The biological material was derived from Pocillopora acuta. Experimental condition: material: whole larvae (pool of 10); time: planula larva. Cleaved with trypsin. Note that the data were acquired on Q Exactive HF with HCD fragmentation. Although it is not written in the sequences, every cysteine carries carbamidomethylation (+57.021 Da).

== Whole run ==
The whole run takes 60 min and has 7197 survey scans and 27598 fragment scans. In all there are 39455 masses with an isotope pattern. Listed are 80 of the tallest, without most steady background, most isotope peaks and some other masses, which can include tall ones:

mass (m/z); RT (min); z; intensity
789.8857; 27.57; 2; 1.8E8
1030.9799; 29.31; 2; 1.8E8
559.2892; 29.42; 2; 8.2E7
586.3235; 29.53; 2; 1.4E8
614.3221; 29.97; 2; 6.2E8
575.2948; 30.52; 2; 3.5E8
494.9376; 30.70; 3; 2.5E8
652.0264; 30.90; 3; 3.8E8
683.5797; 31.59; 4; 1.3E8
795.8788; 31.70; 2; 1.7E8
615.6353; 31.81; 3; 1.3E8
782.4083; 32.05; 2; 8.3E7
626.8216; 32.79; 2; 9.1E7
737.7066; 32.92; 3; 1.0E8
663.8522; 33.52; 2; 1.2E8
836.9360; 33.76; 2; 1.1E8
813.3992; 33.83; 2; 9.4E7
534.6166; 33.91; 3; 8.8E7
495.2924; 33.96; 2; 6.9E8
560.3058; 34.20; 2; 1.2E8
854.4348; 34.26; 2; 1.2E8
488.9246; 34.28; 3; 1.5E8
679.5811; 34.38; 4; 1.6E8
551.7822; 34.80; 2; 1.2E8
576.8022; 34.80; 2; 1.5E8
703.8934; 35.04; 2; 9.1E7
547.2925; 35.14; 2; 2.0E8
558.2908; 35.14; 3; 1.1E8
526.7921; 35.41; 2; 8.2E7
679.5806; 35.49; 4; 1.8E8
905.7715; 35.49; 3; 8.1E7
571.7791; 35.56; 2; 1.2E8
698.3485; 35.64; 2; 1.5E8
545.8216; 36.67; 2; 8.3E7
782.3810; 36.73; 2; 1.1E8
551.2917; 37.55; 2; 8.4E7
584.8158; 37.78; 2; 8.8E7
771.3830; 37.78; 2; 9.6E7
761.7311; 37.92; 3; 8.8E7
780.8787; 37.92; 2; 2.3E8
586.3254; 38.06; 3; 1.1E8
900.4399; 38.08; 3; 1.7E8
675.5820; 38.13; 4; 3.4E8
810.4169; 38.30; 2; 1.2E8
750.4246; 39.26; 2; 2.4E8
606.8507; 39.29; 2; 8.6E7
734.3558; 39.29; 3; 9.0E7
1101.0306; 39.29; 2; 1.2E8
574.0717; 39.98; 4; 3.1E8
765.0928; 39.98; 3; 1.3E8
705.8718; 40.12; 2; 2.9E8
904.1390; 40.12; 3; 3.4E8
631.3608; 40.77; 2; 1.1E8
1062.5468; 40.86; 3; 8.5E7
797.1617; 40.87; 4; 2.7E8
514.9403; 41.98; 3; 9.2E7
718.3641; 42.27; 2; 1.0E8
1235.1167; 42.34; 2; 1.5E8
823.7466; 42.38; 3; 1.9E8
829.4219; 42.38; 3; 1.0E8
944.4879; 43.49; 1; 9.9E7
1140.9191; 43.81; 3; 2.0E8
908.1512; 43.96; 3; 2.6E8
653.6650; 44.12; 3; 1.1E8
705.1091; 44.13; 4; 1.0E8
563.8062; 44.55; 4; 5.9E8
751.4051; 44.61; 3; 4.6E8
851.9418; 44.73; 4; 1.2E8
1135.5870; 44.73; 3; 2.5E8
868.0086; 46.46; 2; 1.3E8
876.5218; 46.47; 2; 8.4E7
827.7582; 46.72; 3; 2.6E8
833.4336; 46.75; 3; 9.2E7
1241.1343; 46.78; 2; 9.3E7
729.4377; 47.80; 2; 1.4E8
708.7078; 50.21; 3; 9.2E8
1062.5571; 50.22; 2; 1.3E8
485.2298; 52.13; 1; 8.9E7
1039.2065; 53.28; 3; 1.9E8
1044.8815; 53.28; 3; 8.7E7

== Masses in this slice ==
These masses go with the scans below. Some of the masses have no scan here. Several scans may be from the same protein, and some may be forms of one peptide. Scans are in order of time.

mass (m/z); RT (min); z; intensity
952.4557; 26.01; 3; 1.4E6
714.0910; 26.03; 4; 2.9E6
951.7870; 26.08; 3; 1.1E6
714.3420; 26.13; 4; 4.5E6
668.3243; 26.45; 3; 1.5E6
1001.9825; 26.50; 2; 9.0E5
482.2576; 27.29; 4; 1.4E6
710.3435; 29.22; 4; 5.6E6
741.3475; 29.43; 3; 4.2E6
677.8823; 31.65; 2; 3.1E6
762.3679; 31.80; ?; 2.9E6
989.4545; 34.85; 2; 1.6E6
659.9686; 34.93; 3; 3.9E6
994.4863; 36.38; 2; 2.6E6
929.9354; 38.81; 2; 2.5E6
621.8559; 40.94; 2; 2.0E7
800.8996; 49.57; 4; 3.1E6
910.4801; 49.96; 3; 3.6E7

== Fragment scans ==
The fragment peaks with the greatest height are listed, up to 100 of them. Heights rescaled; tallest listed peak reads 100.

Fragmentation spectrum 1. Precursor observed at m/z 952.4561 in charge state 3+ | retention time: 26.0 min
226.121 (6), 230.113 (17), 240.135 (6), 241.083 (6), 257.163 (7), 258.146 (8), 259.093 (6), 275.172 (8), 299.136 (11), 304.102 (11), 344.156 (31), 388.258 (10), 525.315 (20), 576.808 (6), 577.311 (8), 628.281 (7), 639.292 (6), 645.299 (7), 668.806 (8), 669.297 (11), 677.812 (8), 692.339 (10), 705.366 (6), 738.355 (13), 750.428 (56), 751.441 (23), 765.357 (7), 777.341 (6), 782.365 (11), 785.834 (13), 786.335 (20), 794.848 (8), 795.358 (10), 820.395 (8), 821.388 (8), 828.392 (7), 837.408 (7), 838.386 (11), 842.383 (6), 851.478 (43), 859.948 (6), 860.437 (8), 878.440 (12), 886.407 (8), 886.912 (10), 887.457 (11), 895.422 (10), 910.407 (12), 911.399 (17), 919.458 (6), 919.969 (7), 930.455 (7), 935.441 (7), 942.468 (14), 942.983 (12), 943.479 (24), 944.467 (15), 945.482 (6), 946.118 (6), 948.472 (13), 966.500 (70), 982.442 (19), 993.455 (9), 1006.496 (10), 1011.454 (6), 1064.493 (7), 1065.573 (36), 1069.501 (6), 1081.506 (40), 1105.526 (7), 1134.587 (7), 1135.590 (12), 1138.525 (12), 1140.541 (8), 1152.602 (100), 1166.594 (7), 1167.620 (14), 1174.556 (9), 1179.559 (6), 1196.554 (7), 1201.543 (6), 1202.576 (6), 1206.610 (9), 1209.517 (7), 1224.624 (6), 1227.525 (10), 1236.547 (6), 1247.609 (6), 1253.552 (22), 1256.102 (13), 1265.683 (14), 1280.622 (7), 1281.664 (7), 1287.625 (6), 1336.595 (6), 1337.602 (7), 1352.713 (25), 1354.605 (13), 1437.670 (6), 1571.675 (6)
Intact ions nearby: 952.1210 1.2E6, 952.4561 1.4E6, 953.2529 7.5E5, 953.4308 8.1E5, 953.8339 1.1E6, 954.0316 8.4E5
Ions assigned: y2 +QK at 275.172; y3 +L at 388.258; y4 +H at 525.315; y6 +PQ at 750.428; y7 +T at 851.478; y8 +D at 966.500; y9 +V at 1065.573; y10 +S at 1152.602; y10²⁺ at 576.808; y11 +L at 1265.683; y12 +S at 1352.713; b3 +TGA at 230.113; b4 +N at 344.156; b7 +PGF at 645.299; b8 +H at 782.365; b9 +E at 911.399; b10 +A at 982.442; b11 +V at 1081.506; b12 +G at 1138.525; b13 +D at 1253.552; b14 +T at 1354.605; b14²⁺ at 677.812; b16²⁺ +M(ox)S at 794.848; y2-H2O at 257.163; y2-NH3 at 258.146; y10-H2O at 1134.587; y10-NH3 at 1135.590; b7-NH3 at 628.281; b11-NH3 at 1064.493; b13-NH3 at 1236.547; b14-H2O at 1336.595; b14-H2O²⁺ at 668.806; b14-NH3²⁺ at 669.297; b16-H2O²⁺ at 785.834; b16-NH3²⁺ at 786.335; b17-H2O²⁺ at 842.383; b19-H2O²⁺ at 935.441; prec-CH4SO³⁺ at 930.455; prec-NH3³⁺ at 946.118; int(PQ) at 226.121; int(PGFHEA) at 639.292; y10²⁺ M+1 at 577.311; b14-H2O M+1 at 1337.602
Proposed peptides: {"TGANPGFHEAVGDTM(ox)SLSVDTPQHLQK isolated at M+2": 0.99}
Protein: Angiotensin-converting enzyme (pdam_00018135, A0A3M6TY47, Pocillopora damicornis)

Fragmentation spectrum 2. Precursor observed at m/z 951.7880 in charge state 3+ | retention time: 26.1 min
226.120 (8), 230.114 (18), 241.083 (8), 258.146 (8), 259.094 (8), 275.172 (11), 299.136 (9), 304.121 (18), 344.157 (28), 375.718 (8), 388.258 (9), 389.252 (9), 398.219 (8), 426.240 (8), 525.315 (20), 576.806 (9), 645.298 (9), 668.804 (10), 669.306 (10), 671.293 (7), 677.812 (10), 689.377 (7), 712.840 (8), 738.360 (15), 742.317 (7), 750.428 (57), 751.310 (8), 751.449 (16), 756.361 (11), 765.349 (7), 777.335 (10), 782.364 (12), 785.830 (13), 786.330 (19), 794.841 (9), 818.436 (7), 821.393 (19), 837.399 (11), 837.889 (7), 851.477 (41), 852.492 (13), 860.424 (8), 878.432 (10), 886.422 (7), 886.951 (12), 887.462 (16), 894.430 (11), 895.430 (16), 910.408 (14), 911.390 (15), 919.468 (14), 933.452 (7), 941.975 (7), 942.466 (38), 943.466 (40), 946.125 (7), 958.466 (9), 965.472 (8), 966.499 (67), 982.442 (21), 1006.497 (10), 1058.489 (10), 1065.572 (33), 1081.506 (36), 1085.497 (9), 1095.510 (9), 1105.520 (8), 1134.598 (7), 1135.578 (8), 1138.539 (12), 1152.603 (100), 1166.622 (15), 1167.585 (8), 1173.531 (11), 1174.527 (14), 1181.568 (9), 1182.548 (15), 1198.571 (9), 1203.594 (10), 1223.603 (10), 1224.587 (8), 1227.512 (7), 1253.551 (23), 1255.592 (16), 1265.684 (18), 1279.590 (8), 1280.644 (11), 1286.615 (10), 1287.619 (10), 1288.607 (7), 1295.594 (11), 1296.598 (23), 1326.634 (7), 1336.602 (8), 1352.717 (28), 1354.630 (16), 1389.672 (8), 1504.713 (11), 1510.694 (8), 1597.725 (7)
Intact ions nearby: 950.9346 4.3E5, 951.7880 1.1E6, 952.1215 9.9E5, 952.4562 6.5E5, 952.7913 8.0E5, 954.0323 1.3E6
Ions assigned: y2 +QK at 275.172; y3 +L at 388.258; y4 +H at 525.315; y6 +PQ at 750.428; y6²⁺ at 375.718; y7 +T at 851.477; y7²⁺ at 426.240; y8 +D at 966.499; y9 +V at 1065.572; y10 +S at 1152.603; y10²⁺ at 576.806; y11 +L at 1265.684; y12 +S at 1352.717; y23²⁺ at 1255.592; b3 +TGA at 230.114; b4 +N at 344.157; b7 +PGF at 645.298; b8 +H at 782.364; b9 +E at 911.390; b10 +A at 982.442; b11 +V at 1081.506; b12 +G at 1138.539; b13 +D at 1253.551; b14²⁺ +T at 677.812; b16²⁺ +M(ox)S at 794.841; y2-NH3 at 258.146; y10-H2O at 1134.598; y10-NH3 at 1135.578; y22-NH3²⁺ at 1198.571; y23-CH4SO²⁺ at 1223.603; b14-H2O at 1336.602; b14-H2O²⁺ at 668.804; b15-H2O²⁺ at 742.317; b16-H2O²⁺ at 785.830; b16-NH3²⁺ at 786.330; prec-NH3³⁺ at 946.125; int(PQ) at 226.120; b14-H2O²⁺ M+1 at 669.306
Proposed peptides: {"TGANPGFHEAVGDTM(ox)SLSVDTPQHLQK": 0.99}
Protein: Angiotensin-converting enzyme (pdam_00018135, A0A3M6TY47, Pocillopora damicornis)

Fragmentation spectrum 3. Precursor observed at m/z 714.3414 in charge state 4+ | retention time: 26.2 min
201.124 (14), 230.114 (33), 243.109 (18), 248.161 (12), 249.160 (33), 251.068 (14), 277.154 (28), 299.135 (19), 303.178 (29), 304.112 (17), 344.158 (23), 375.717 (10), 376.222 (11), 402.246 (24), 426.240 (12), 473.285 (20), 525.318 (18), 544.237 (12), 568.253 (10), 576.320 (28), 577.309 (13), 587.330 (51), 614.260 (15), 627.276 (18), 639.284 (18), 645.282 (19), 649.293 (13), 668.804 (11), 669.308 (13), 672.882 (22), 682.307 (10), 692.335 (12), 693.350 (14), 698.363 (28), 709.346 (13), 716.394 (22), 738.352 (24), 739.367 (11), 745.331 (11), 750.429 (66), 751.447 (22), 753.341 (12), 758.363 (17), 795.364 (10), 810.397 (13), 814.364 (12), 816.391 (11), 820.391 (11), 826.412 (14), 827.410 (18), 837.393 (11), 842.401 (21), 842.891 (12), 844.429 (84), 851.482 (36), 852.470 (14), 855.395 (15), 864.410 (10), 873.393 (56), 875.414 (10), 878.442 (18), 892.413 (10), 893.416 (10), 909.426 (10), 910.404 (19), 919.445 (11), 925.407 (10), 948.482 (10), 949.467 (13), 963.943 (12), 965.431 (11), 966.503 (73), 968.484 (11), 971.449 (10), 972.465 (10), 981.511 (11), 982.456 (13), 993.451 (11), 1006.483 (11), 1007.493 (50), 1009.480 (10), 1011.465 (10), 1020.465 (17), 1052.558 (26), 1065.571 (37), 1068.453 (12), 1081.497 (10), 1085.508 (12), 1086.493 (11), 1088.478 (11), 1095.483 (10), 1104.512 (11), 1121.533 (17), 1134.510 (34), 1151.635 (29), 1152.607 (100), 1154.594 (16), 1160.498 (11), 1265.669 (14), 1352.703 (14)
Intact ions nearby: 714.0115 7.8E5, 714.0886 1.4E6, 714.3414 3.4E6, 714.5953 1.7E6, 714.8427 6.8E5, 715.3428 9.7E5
Ions assigned: y4 at 525.318; y6 +PQ at 750.429; y6²⁺ at 375.717; y7 +T at 851.482; y7²⁺ at 426.240; y8 +D at 966.503; y9 +V at 1065.571; y10 +S at 1152.607; y11 +L at 1265.669; y12 +S at 1352.703; y23³⁺ at 837.393; y24³⁺ +N at 875.414; b3 +TGA at 230.114; b4 +N at 344.158; b10 at 982.456; b11 +V at 1081.497; b13²⁺ +GD at 627.276; y8-H2O at 948.482; y8-NH3 at 949.467; b14-H2O²⁺ at 668.804; int(GAN) at 243.109; int(PGFHE) at 568.253; y6²⁺ M+1 at 376.222; b14-H2O²⁺ M+1 at 669.308
Proposed peptides: {"TGANPGFHEAVGDTM(ox)SLSVDTPQHLQK isolated at M+1": 0.95}
Protein: Angiotensin-converting enzyme (pdam_00018135, A0A3M6TY47, Pocillopora damicornis)

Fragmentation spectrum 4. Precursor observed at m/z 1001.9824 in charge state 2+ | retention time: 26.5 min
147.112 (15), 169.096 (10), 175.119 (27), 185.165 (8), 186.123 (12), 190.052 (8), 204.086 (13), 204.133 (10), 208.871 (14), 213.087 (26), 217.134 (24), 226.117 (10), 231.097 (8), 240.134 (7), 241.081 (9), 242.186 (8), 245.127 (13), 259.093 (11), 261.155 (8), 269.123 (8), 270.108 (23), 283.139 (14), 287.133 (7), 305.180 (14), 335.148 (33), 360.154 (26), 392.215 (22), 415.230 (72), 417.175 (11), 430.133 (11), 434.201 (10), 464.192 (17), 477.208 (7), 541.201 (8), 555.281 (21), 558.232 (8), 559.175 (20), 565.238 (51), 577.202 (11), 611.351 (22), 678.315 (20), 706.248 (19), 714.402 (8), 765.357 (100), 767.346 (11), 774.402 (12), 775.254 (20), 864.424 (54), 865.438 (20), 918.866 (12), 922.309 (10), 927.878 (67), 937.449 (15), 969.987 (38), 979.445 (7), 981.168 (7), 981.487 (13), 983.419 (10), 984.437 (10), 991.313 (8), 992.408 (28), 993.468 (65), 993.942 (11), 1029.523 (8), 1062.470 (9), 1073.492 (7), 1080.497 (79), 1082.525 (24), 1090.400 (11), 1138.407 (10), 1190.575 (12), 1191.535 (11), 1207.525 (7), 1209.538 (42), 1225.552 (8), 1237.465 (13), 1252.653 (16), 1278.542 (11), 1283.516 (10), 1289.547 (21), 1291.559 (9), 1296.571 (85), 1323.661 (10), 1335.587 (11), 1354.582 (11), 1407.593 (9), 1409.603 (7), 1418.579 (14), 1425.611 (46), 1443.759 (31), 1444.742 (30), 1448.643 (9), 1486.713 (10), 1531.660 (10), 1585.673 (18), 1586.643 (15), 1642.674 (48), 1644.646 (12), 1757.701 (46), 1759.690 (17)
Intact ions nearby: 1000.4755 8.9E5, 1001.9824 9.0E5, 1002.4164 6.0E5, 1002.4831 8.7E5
Ions assigned: y1 +K at 147.112; y2 +G at 204.133; y3 +T at 305.180; y4 +S at 392.215; y5 +Y at 555.281; y9 at 1073.492; y11 +SE at 1289.547; y12 +E at 1418.579; y13 +L at 1531.660; b2 +KL at 242.186; b6 at 714.402; b11 at 1335.587; y2-H2O at 186.123; y11-CH4SO at 1225.552; prec-NH3²⁺ at 993.468
Proposed peptides: {"KLTELESEM(ox)EEIYSTGK": 0.90}
Protein: Angiotensin-converting enzyme (pdam_00018135, A0A3M6TY47, Pocillopora damicornis)
Another precursor seems to contribute: FPDGCESESEVSLTECR (2+), giving y1 at 175.119; b2 at 245.127; y2 at 335.148; b3 at 360.154; b4 at 417.175; y3 at 464.192; y4 at 565.238; b5 at 577.202; b6 at 706.248; y6 at 765.357; y7 at 864.424; y9 at 1080.497; y10 at 1209.538; b11 at 1237.465; y11 at 1296.571; y12 at 1425.611

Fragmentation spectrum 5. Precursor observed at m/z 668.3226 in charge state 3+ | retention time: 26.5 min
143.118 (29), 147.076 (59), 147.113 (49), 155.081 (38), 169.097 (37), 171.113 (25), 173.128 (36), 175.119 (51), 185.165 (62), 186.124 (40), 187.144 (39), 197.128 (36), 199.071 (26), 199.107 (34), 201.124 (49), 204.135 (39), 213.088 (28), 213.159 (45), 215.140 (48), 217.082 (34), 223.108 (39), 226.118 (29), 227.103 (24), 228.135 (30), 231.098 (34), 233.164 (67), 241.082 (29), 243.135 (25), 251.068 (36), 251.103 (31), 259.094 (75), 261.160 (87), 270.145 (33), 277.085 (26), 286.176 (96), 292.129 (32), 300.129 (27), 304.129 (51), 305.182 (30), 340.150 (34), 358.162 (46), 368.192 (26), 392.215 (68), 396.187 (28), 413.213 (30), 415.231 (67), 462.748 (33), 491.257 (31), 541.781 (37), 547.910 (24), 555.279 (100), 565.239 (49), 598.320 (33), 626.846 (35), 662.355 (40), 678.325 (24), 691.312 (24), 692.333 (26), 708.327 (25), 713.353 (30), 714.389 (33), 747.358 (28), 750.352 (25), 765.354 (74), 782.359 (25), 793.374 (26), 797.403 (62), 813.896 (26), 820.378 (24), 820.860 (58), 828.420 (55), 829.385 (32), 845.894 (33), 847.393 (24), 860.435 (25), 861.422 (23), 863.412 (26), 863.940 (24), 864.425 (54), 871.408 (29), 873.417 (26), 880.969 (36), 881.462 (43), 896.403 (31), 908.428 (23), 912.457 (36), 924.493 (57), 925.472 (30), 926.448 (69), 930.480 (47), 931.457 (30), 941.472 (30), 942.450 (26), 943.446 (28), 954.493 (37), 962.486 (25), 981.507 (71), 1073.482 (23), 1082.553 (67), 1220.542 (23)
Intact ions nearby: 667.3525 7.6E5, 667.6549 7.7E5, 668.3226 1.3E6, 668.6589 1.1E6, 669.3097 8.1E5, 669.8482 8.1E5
The same neutral mass as scan 4, in a different charge state and at about the same time. Recurring here: scan 4's y1, y2, y3, y4, y5 and y9.
Ions assigned: y1 +K at 147.113; y2 +G at 204.135; y3 +T at 305.182; y4 +S at 392.215; y5 +Y at 555.279; y7 +EI at 797.403; y8 +E at 926.448; y9 +M(ox) at 1073.482; b8 at 930.480; y2-H2O at 186.124; y8-H2O at 908.428
Proposed peptides: {"KLTELESEM(ox)EEIYSTGK": 0.90}
Protein: Angiotensin-converting enzyme (pdam_00018135, A0A3M6TY47, Pocillopora damicornis)

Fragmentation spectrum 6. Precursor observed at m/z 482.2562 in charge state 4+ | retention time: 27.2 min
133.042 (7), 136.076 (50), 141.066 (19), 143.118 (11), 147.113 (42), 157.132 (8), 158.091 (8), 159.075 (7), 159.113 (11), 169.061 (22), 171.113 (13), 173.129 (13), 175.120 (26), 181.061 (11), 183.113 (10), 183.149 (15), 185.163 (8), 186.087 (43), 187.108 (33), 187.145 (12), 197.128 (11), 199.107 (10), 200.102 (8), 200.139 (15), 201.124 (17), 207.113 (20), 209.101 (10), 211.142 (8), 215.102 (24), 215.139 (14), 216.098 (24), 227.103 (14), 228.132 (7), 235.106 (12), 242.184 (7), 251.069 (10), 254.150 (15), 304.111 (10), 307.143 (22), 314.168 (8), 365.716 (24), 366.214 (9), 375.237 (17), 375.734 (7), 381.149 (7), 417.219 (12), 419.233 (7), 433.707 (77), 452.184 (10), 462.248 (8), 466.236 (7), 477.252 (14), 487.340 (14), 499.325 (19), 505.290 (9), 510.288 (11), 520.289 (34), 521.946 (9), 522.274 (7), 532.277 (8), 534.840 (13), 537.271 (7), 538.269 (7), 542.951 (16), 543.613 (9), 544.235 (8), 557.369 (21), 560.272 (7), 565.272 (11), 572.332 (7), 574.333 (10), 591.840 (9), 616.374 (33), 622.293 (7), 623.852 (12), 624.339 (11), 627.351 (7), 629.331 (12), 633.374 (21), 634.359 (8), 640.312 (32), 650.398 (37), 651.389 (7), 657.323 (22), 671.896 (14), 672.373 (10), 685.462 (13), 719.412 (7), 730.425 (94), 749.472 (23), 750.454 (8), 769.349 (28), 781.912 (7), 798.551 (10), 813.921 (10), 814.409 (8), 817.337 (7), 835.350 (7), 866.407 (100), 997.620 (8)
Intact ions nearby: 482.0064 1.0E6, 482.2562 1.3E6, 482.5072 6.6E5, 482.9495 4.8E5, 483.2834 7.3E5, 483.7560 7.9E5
Ions assigned: y1 +R at 175.120; y4 +TFP at 520.289; y5 +L at 633.374; y6 +P at 730.425; y6²⁺ at 365.716; y11²⁺ at 623.852; y15²⁺ at 813.921; y15³⁺ at 542.951; b2 +AN at 186.087; b2-NH3 at 169.061; a2 at 158.091
Proposed peptides: {"ANIGDAHALGM(ox)KPLTFPR isolated at M+1": 0.90}
Protein: alanine transaminase (PMEA_00028437, A0AAU9W246, Pocillopora meandrina)

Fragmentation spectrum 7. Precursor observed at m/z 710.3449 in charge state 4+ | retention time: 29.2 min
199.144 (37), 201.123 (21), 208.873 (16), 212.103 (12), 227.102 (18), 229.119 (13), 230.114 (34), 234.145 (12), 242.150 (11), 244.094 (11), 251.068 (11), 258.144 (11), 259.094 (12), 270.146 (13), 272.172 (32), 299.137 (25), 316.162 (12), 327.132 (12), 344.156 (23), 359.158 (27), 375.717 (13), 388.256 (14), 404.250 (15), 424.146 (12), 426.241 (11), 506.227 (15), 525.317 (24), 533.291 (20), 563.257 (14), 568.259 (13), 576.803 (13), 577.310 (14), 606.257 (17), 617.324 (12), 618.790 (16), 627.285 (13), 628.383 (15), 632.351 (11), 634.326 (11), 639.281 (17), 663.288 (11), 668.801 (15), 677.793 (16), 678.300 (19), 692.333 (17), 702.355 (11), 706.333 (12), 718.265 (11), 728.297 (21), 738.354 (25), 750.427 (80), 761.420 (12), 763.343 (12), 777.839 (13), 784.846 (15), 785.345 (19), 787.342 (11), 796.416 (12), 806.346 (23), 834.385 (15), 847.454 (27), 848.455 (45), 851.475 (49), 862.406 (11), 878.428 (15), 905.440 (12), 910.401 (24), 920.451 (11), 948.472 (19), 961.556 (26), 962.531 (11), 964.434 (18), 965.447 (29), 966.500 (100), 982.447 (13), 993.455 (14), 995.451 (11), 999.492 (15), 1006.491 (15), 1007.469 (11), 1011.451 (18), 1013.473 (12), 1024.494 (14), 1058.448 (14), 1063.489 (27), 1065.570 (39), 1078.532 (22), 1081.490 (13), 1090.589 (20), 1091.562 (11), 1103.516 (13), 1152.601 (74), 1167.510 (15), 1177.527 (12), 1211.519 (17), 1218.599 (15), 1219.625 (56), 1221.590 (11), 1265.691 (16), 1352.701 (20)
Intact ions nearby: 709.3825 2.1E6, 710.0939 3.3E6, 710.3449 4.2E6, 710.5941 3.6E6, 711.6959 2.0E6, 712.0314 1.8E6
Ions assigned: y3 +LQK at 388.256; y4 +H at 525.317; y6 +PQ at 750.427; y6²⁺ at 375.717; y7 +T at 851.475; y7²⁺ at 426.241; y8 +D at 966.500; y9 +V at 1065.570; y9²⁺ at 533.291; y10 +S at 1152.601; y10²⁺ at 576.803; y11 +L at 1265.691; b3 +TGA at 230.114; b4 +N at 344.156; b10 at 982.447; b13²⁺ +VGD at 627.285; y2-NH3 at 258.144; b3-H2O at 212.103; b4-NH3 at 327.132; b10-H2O at 964.434; b11-H2O at 1063.489; b14-H2O²⁺ at 668.801; b16-H2O²⁺ at 777.839; b17-H2O²⁺ at 834.385; a4 at 316.162
Proposed peptides: {"TGANPGFHEAVGDTMSLSVDTPQHLQK isolated at M+1": 0.99}
Protein: Angiotensin-converting enzyme (pdam_00018135, A0A3M6TY47, Pocillopora damicornis)

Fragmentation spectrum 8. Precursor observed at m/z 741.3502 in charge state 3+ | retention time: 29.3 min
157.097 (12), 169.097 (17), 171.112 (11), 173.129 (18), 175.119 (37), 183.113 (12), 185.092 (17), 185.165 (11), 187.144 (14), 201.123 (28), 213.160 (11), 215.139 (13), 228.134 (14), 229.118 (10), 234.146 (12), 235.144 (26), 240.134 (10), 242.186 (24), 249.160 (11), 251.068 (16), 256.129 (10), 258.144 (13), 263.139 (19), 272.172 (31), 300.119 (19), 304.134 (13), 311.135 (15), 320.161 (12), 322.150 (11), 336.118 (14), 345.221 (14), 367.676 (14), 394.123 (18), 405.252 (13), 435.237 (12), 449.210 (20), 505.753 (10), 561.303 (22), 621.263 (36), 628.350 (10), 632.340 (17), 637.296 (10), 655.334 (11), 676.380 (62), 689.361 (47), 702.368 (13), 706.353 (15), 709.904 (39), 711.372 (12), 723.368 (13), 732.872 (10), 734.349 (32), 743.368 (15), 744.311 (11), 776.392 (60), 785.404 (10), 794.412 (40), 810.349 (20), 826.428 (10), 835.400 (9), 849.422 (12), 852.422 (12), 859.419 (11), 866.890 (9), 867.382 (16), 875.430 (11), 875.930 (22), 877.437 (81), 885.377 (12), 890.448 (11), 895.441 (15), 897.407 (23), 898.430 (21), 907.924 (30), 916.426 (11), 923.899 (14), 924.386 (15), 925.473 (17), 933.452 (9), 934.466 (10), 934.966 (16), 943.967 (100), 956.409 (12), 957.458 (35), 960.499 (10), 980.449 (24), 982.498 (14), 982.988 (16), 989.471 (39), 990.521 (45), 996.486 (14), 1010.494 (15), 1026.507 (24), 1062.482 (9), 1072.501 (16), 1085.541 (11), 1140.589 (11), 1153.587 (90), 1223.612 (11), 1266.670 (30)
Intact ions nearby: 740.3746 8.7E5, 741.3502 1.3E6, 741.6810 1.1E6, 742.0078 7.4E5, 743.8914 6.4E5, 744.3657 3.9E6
Ions assigned: y1 +R at 175.119; y3 +GI at 345.221; y5 +SE at 561.303; y6 +A at 632.340; y7 +G at 689.361; y8 +S at 776.392; y9 +T at 877.437; y10 +L at 990.521; y11 +Y at 1153.587; y12 +I at 1266.670; y13²⁺ +H at 702.368; y15²⁺ +PS at 794.412; y17²⁺ +SD at 895.441; y18²⁺ +P at 943.967; b3 +DGY at 336.118; y15-H2O²⁺ at 785.404; y18-H2O²⁺ at 934.966; int(PSD) at 300.119; int(PSH) at 322.150; int(PSHI) at 435.237; int(PSDPSH) at 621.263
Proposed peptides: {"DGYPSDPSHIYLTSGASEGIR": 0.99}
Protein: alanine transaminase (PMEA_00028437, A0AAU9W246, Pocillopora meandrina)

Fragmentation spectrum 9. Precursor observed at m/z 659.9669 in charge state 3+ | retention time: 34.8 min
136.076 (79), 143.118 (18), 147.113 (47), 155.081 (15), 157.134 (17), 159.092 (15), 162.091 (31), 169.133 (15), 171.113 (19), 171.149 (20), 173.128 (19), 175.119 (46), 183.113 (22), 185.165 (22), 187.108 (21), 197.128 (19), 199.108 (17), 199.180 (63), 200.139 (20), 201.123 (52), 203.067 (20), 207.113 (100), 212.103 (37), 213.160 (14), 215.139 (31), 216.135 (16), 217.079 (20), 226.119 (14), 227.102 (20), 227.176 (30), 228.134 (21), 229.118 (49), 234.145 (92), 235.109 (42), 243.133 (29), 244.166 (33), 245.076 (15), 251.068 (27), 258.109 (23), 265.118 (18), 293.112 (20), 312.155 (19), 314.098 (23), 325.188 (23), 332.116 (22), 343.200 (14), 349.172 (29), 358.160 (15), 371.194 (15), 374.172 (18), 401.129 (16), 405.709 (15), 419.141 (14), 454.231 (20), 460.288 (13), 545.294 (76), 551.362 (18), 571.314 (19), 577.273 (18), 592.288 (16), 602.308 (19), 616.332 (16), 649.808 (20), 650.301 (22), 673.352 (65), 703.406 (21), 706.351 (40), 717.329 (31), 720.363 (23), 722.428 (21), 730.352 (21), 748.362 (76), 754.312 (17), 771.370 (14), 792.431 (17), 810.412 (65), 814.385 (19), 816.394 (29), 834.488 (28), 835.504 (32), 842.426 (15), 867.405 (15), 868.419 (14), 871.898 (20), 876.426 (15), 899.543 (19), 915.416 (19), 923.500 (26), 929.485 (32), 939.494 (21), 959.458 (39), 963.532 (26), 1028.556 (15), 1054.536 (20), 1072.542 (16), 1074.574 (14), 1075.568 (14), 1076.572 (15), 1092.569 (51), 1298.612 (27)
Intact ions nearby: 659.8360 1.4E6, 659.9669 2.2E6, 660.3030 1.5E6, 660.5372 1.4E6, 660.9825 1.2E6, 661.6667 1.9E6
Ions assigned: y1 +K at 147.113; y2 +S at 234.145; y3 +D at 349.172; y5 +PV at 545.294; y6 +A at 616.332; y7 +G at 673.352; y8 +H at 810.412; y8²⁺ at 405.709; y9 +L at 923.500; y15²⁺ at 814.385; y16²⁺ +D at 871.898; y17²⁺ +S at 915.416; b2 +FS at 235.109; y2-H2O at 216.135; a2 at 207.113; int(GAP) at 226.119; int(PVD) at 312.155; int(GAPV) at 325.188; int(EID) at 358.160
Proposed peptides: {"FSDAEIDEM(ox)LHGAPVDSK isolated at M+1": 0.99}
Protein: EF-hand domain-containing protein (PMEA_00015712, A0AAU9X2M9, Pocillopora meandrina)

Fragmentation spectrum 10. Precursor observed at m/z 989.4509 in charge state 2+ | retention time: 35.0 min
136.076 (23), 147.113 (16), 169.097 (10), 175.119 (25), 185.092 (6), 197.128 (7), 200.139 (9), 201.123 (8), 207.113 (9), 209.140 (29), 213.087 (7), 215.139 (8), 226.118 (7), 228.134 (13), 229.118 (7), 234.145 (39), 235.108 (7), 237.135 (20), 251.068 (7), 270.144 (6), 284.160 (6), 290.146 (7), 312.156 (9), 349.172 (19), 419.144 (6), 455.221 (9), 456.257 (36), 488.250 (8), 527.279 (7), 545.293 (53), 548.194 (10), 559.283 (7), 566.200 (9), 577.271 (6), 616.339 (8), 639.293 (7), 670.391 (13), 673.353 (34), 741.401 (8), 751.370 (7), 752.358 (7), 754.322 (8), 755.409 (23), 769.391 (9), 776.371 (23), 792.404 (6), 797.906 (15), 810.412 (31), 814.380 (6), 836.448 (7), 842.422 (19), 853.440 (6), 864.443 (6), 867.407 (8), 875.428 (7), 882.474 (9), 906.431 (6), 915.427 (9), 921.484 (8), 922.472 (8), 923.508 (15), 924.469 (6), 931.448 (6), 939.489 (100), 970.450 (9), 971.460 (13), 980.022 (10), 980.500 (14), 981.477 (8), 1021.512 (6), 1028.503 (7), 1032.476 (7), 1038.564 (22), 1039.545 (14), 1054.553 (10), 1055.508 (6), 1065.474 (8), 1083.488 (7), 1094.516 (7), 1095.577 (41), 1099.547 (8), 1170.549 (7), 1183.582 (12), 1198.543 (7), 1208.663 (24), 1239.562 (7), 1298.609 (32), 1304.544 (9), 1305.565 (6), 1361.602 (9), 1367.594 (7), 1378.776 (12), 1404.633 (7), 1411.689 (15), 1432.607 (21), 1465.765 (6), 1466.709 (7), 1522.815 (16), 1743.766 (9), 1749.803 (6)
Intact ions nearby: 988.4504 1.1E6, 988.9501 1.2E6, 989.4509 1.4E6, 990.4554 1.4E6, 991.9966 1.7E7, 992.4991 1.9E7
Ions assigned: y1 +K at 147.113; y2 +S at 234.145; y3 +D at 349.172; y5 +PV at 545.293; y7 +GA at 673.353; y8 +H at 810.412; y15²⁺ at 814.380; b2 +FS at 235.108; b11 at 1304.544; b13 +GA at 1432.607; b16 +PVD at 1743.766; y5-H2O at 527.279; y8-H2O at 792.404; a2 at 207.113; int(GAP) at 226.118; int(PVD) at 312.156
Proposed peptides: {"FSDAEIDEM(ox)LHGAPVDSK isolated at M+1": 0.99}
Protein: EF-hand domain-containing protein (PMEA_00015712, A0AAU9X2M9, Pocillopora meandrina)

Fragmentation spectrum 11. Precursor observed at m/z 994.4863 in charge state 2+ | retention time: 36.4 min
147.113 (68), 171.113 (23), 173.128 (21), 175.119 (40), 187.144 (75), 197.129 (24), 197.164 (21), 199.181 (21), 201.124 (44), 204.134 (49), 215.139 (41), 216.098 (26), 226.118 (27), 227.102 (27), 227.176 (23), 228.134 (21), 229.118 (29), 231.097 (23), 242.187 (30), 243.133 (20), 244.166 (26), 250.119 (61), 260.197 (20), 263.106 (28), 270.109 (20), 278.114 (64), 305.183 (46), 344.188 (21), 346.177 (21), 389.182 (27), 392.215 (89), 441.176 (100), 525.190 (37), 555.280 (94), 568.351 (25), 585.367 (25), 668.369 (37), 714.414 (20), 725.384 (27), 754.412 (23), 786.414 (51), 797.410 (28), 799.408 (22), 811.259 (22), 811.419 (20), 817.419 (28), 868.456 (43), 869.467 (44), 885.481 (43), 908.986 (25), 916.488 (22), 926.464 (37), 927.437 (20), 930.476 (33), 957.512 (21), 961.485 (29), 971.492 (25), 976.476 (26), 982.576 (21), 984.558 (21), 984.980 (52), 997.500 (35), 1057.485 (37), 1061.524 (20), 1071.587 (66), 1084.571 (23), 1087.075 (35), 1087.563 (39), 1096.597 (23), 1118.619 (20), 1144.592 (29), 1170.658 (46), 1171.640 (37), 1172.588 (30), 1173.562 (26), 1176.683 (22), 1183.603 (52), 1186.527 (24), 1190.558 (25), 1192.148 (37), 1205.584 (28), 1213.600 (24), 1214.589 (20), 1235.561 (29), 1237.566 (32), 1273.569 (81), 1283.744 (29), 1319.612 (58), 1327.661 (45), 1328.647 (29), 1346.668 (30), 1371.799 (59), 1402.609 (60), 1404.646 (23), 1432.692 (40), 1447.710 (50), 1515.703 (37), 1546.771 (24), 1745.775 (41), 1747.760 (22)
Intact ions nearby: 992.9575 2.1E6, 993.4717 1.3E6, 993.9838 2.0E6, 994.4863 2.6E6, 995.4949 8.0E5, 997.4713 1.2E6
Ions assigned: y1 +K at 147.113; y2 +G at 204.134; y3 +T at 305.183; y4 +S at 392.215; y5 +Y at 555.280; y6 +I at 668.369; y7 +E at 797.410; y8 +E at 926.464; y9 +M at 1057.485; y10 +E at 1186.527; y11 +S at 1273.569; y12 +E at 1402.609; y13 +L at 1515.703; y15 +TE at 1745.775; b2 +KL at 242.187; b5 +TEL at 585.367; b6 +E at 714.414; b8 +SE at 930.476; b9 +M at 1061.524; b10 +E at 1190.558; b11 +E at 1319.612; b12 +I at 1432.692; prec-H2O²⁺ at 984.980
Proposed peptides: {"KLTELESEMEEIYSTGK isolated at M+1": 0.99}
Protein: Angiotensin-converting enzyme (pdam_00018135, A0A3M6TY47, Pocillopora damicornis)

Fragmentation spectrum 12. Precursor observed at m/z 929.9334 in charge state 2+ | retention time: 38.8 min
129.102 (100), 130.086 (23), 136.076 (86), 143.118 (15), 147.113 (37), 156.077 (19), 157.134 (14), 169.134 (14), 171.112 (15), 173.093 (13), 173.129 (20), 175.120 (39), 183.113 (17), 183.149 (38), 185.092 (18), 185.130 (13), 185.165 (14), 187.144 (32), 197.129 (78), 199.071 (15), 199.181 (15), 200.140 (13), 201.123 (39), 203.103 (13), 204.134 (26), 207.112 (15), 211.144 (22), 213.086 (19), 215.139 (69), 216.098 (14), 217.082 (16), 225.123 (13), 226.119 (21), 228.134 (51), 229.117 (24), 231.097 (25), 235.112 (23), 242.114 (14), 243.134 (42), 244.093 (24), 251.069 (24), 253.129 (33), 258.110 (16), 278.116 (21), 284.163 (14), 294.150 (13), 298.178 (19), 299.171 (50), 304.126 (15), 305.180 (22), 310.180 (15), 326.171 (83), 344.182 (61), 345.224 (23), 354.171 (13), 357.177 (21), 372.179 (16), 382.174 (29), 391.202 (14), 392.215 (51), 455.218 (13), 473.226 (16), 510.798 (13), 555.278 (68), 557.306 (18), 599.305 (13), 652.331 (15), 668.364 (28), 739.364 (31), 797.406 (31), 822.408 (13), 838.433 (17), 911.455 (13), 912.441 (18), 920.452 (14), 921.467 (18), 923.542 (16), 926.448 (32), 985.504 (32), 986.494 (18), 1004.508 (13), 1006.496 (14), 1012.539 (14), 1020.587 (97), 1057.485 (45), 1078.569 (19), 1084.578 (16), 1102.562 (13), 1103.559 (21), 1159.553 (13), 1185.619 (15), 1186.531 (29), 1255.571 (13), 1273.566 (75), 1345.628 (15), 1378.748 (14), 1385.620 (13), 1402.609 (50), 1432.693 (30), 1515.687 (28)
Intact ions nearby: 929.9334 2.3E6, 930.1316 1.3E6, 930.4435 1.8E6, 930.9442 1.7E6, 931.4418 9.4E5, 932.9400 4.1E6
Against scan 5, the neutral mass is about 144.09 Da lighter. The peaks in common include scan 5's y1, y2, y3, y4, y5, y7 and y8.
Ions assigned: y1 +K at 147.113; y2 +G at 204.134; y3 +T at 305.180; y4 +S at 392.215; y5 +Y at 555.278; y6 +I at 668.364; y7 +E at 797.406; y8 +E at 926.448; y9 +M at 1057.485; y10 +E at 1186.531; y11 +S at 1273.566; y12 +E at 1402.609; y13 +L at 1515.687; b2 +LT at 215.139; b3 +E at 344.182; y1-H2O at 129.102; y1-NH3 at 130.086; y8-NH3²⁺ at 455.218; b2-H2O at 197.129; b3-H2O at 326.171; a2 at 187.144; int(ELE) at 372.179; int(TELE) at 473.226; imm. Y at 136.076
Proposed peptides: {"LTELESEMEEIYSTGK": 0.99}
Protein: Angiotensin-converting enzyme (pdam_00018135, A0A3M6TY47, Pocillopora damicornis)

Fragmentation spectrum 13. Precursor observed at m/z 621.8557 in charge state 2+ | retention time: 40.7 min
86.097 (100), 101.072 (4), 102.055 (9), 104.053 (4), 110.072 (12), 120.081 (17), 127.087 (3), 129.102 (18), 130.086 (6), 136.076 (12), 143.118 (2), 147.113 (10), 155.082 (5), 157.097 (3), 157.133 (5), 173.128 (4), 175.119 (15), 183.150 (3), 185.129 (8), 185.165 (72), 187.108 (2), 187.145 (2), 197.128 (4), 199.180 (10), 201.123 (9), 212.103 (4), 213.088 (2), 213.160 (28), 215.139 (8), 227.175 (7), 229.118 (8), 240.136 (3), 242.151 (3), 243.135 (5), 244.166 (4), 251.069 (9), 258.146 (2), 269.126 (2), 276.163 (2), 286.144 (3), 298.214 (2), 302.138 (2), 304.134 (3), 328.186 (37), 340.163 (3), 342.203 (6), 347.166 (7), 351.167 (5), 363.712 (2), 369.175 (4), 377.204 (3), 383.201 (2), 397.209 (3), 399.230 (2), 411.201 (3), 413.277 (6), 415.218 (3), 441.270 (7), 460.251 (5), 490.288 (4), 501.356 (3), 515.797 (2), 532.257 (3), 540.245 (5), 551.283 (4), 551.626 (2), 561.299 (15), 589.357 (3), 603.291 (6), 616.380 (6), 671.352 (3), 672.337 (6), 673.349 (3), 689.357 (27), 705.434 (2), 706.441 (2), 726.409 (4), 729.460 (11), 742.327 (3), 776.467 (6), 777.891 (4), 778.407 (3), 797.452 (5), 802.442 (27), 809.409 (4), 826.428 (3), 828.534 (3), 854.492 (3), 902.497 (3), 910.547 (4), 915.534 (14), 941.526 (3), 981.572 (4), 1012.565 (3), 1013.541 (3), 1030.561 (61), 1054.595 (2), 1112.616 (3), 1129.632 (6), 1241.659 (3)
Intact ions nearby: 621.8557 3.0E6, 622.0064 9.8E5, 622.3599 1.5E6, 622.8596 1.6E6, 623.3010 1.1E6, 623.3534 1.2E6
Ions assigned: y1 +R at 175.119; y3 +GD at 347.166; y4 +L at 460.251; y5 +T at 561.299; y6 +Q at 689.357; y7 +L at 802.442; y8 +L at 915.534; y9 +D at 1030.561; b2 +LV at 213.160; b3 +D at 328.186; b4 +L at 441.270; y6-H2O at 671.352; y6-NH3 at 672.337; a2 at 185.165; a4 at 413.277; int(TL-CO) at 187.145; int(TL-H2O) at 197.128; int(LL-CO) at 199.180; int(DL-CO) at 201.123; int(TL) at 215.139; int(LL) at 227.175; int(DL) at 229.118; int(LQ) at 242.151; int(DLL) at 342.203; imm. L/I at 86.097; imm. Q at 101.072
Proposed peptides: {"LVDLLQTLGDR": 0.99}
Protein: EF-hand domain-containing protein (PMEA_00015712, A0AAU9X2M9, Pocillopora meandrina)
Another precursor seems to contribute: LVPGGGAAEMALAHVLTEK (3+), giving y1 at 147.113; y3 at 377.204; y4 at 490.288; y5 at 589.357; y7 at 797.452; y9 at 981.572; y10 at 1112.616; y11 at 1241.659

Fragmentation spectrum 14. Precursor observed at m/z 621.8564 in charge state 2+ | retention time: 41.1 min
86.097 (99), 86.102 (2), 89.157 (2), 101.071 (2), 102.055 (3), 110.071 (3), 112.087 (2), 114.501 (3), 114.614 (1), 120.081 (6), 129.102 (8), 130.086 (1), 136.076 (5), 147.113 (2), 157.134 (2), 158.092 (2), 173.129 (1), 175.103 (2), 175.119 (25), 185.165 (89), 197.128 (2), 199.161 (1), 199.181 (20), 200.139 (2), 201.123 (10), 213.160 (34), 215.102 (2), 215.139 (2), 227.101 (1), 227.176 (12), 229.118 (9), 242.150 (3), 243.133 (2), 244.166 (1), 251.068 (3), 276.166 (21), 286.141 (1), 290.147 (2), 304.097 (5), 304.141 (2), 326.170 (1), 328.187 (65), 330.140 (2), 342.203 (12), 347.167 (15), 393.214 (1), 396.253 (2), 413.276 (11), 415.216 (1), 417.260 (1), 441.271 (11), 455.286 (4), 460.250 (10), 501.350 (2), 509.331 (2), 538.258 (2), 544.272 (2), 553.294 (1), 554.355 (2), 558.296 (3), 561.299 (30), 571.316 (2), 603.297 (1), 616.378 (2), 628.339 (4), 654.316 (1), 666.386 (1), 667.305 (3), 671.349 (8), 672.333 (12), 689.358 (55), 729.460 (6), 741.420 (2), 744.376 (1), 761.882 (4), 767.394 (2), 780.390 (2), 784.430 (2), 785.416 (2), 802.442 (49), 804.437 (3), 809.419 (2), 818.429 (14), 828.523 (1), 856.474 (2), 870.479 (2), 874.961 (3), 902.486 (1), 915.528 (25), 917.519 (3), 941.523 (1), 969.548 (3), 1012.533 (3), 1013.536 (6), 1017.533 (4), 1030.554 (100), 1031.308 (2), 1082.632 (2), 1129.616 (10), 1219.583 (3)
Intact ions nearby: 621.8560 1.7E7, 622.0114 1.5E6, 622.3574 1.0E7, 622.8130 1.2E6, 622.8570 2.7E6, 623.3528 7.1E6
The same precursor as scan 13 and at about the same time. Recurring here: scan 13's y1, y3, y4, y5, y6, y7, y8 and y9.
Ions assigned: y1 +R at 175.119; y2 +D at 290.147; y3 +G at 347.167; y4 +L at 460.250; y5 +T at 561.299; y6 +Q at 689.358; y7 +L at 802.442; y8 +L at 915.528; y9 +D at 1030.554; y10 +V at 1129.616; b2 +LV at 213.160; b3 +D at 328.187; b4 +L at 441.271; b5 +L at 554.355; y1-NH3 at 158.092; y3-NH3 at 330.140; y5-NH3 at 544.272; y6-H2O at 671.349; y6-NH3 at 672.333; y7-H2O at 784.430; y7-NH3 at 785.416; y7-NH3²⁺ at 393.214; y9-H2O at 1012.533; y9-NH3 at 1013.536; a2 at 185.165; a4 at 413.276; int(TL-H2O) at 197.128; int(LL-CO) at 199.181; int(DL-CO) at 201.123; int(VD) at 215.102; int(TL) at 215.139; int(LL) at 227.176; int(DL) at 229.118; int(LQ) at 242.150; int(LGD) at 286.141; int(DLL) at 342.203; imm. L/I at 86.097; imm. Q at 101.071; imm. R-NH3 at 112.087
Proposed peptides: {"LVDLLQTLGDR": 0.99}
Protein: EF-hand domain-containing protein (PMEA_00015712, A0AAU9X2M9, Pocillopora meandrina)

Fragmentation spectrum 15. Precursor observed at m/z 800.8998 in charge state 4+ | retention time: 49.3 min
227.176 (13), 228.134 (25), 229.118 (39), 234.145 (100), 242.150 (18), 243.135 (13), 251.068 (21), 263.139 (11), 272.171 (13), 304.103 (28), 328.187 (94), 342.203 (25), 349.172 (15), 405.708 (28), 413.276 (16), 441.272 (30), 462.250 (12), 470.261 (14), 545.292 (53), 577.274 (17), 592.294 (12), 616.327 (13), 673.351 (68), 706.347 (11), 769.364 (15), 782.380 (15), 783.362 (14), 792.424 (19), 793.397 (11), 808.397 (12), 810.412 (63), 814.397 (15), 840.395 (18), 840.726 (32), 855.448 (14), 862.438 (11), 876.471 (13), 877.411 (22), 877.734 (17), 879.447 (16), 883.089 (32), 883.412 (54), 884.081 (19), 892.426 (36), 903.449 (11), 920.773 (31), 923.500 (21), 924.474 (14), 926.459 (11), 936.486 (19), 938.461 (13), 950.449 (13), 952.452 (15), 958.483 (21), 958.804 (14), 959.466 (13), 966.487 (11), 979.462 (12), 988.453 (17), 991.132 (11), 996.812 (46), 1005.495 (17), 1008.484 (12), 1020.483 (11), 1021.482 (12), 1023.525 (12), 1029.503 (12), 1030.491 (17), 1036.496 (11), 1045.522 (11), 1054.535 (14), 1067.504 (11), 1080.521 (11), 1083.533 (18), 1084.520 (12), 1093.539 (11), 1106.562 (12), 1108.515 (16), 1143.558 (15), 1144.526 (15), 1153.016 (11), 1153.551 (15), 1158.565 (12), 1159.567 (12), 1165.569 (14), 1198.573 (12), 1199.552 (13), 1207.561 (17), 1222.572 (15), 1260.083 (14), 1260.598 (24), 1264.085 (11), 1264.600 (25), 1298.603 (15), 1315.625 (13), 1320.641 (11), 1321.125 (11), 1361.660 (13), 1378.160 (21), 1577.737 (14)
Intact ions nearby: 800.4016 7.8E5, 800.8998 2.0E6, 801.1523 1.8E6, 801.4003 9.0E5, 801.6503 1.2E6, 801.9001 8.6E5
Ions assigned: y2 +SK at 234.145; y3 +D at 349.172; y5 +PV at 545.292; y6 +A at 616.327; y7 +G at 673.351; y8 +H at 810.412; y8²⁺ at 405.708; y9 +L at 923.500; y9²⁺ at 462.250; y11 +EM(ox) at 1199.552; y15²⁺ at 814.397; y21²⁺ at 1153.016; y23²⁺ +TL at 1260.083; y23³⁺ at 840.395; y24³⁺ +Q at 883.089; y25³⁺ +L at 920.773; y26³⁺ +L at 958.483; y27³⁺ +D at 996.812; b3 +LVD at 328.187; b4 +L at 441.272; b22²⁺ at 1264.600; b23³⁺ +G at 862.438; y8-NH3 at 793.397; y21-NH3²⁺ at 1144.526; y24-NH3²⁺ at 1315.625; a4 at 413.276; int(DLL) at 342.203; int(DLLQ) at 470.261; y23³⁺ M+1 at 840.726
Proposed peptides: {"LVDLLQTLGDRFSDAEIDEM(ox)LHGAPVDSK": 0.99}
Protein: EF-hand domain-containing protein (PMEA_00015712, A0AAU9X2M9, Pocillopora meandrina)

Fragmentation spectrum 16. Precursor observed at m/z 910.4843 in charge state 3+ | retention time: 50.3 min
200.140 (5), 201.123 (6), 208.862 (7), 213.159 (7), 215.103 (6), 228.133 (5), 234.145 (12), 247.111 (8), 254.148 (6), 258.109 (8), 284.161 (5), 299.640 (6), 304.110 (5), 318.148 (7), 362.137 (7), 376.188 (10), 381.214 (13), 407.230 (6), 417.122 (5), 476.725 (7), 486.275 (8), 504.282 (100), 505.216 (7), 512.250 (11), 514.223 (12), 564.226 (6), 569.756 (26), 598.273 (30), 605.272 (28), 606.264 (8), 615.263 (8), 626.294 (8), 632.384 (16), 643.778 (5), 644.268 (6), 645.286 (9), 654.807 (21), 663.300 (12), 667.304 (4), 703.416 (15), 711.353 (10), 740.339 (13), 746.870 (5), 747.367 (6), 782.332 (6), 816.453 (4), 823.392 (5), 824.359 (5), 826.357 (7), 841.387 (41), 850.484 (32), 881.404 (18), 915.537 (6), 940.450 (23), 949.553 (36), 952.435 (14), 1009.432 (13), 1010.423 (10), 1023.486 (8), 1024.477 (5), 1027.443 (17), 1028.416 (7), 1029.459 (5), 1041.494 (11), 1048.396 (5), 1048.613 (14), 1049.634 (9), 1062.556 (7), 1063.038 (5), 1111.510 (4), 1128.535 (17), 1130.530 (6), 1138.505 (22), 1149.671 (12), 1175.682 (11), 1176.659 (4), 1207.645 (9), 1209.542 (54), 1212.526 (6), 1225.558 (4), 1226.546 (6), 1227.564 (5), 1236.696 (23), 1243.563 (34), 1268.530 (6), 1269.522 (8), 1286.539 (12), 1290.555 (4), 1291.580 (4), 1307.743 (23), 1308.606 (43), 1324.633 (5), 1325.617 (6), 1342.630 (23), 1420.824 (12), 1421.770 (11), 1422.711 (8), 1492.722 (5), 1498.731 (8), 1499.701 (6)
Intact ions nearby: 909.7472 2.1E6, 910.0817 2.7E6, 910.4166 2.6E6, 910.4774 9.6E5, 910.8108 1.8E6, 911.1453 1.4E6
Ions assigned: none
Proposed peptides: unassigned

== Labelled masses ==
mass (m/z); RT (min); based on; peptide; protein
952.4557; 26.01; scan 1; TGANPGFHEAVGDTM(ox)SLSVDTPQHLQK isolated at M+2; Angiotensin-converting enzyme (A0A3M6TY47)
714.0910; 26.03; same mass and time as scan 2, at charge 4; TGANPGFHEAVGDTM(ox)SLSVDTPQHLQK; Angiotensin-converting enzyme (A0A3M6TY47)
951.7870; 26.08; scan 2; TGANPGFHEAVGDTM(ox)SLSVDTPQHLQK; Angiotensin-converting enzyme (A0A3M6TY47)
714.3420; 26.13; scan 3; TGANPGFHEAVGDTM(ox)SLSVDTPQHLQK isolated at M+1; Angiotensin-converting enzyme (A0A3M6TY47)
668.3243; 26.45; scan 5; KLTELESEM(ox)EEIYSTGK; Angiotensin-converting enzyme (A0A3M6TY47)
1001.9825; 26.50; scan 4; KLTELESEM(ox)EEIYSTGK; Angiotensin-converting enzyme (A0A3M6TY47)
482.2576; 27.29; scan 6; ANIGDAHALGM(ox)KPLTFPR isolated at M+1; alanine transaminase (A0AAU9W246)
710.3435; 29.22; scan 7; TGANPGFHEAVGDTMSLSVDTPQHLQK isolated at M+1; Angiotensin-converting enzyme (A0A3M6TY47)
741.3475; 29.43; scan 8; DGYPSDPSHIYLTSGASEGIR; alanine transaminase (A0AAU9W246)
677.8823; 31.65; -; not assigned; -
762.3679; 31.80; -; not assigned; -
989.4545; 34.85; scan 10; FSDAEIDEM(ox)LHGAPVDSK isolated at M+1; EF-hand domain-containing protein (A0AAU9X2M9)
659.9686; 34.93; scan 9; FSDAEIDEM(ox)LHGAPVDSK isolated at M+1; EF-hand domain-containing protein (A0AAU9X2M9)
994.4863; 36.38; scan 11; KLTELESEMEEIYSTGK isolated at M+1; Angiotensin-converting enzyme (A0A3M6TY47)
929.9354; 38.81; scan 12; LTELESEMEEIYSTGK; Angiotensin-converting enzyme (A0A3M6TY47)
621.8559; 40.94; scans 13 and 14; LVDLLQTLGDR; EF-hand domain-containing protein (A0AAU9X2M9)
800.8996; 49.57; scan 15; LVDLLQTLGDRFSDAEIDEM(ox)LHGAPVDSK; EF-hand domain-containing protein (A0AAU9X2M9)
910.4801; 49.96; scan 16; not assigned; -

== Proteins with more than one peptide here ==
- Scans 1, 2, 3, 4, 5, 7, 11 and 12: 3 peptides of Angiotensin-converting enzyme (pdam_00018135, A0A3M6TY47, Pocillopora damicornis). These scans cover residues 120-136 and 385-411 of its 575 residues.
- Scans 6 and 8: 2 peptides of alanine transaminase (PMEA_00028437, A0AAU9W246, Pocillopora meandrina). These scans cover residues 82-99 and 160-180 of its 518 residues.
- Scans 9, 10, 13, 14 and 15: 3 peptides of EF-hand domain-containing protein (PMEA_00015712, A0AAU9X2M9, Pocillopora meandrina). These scans cover residues 123-151 of its 170 residues.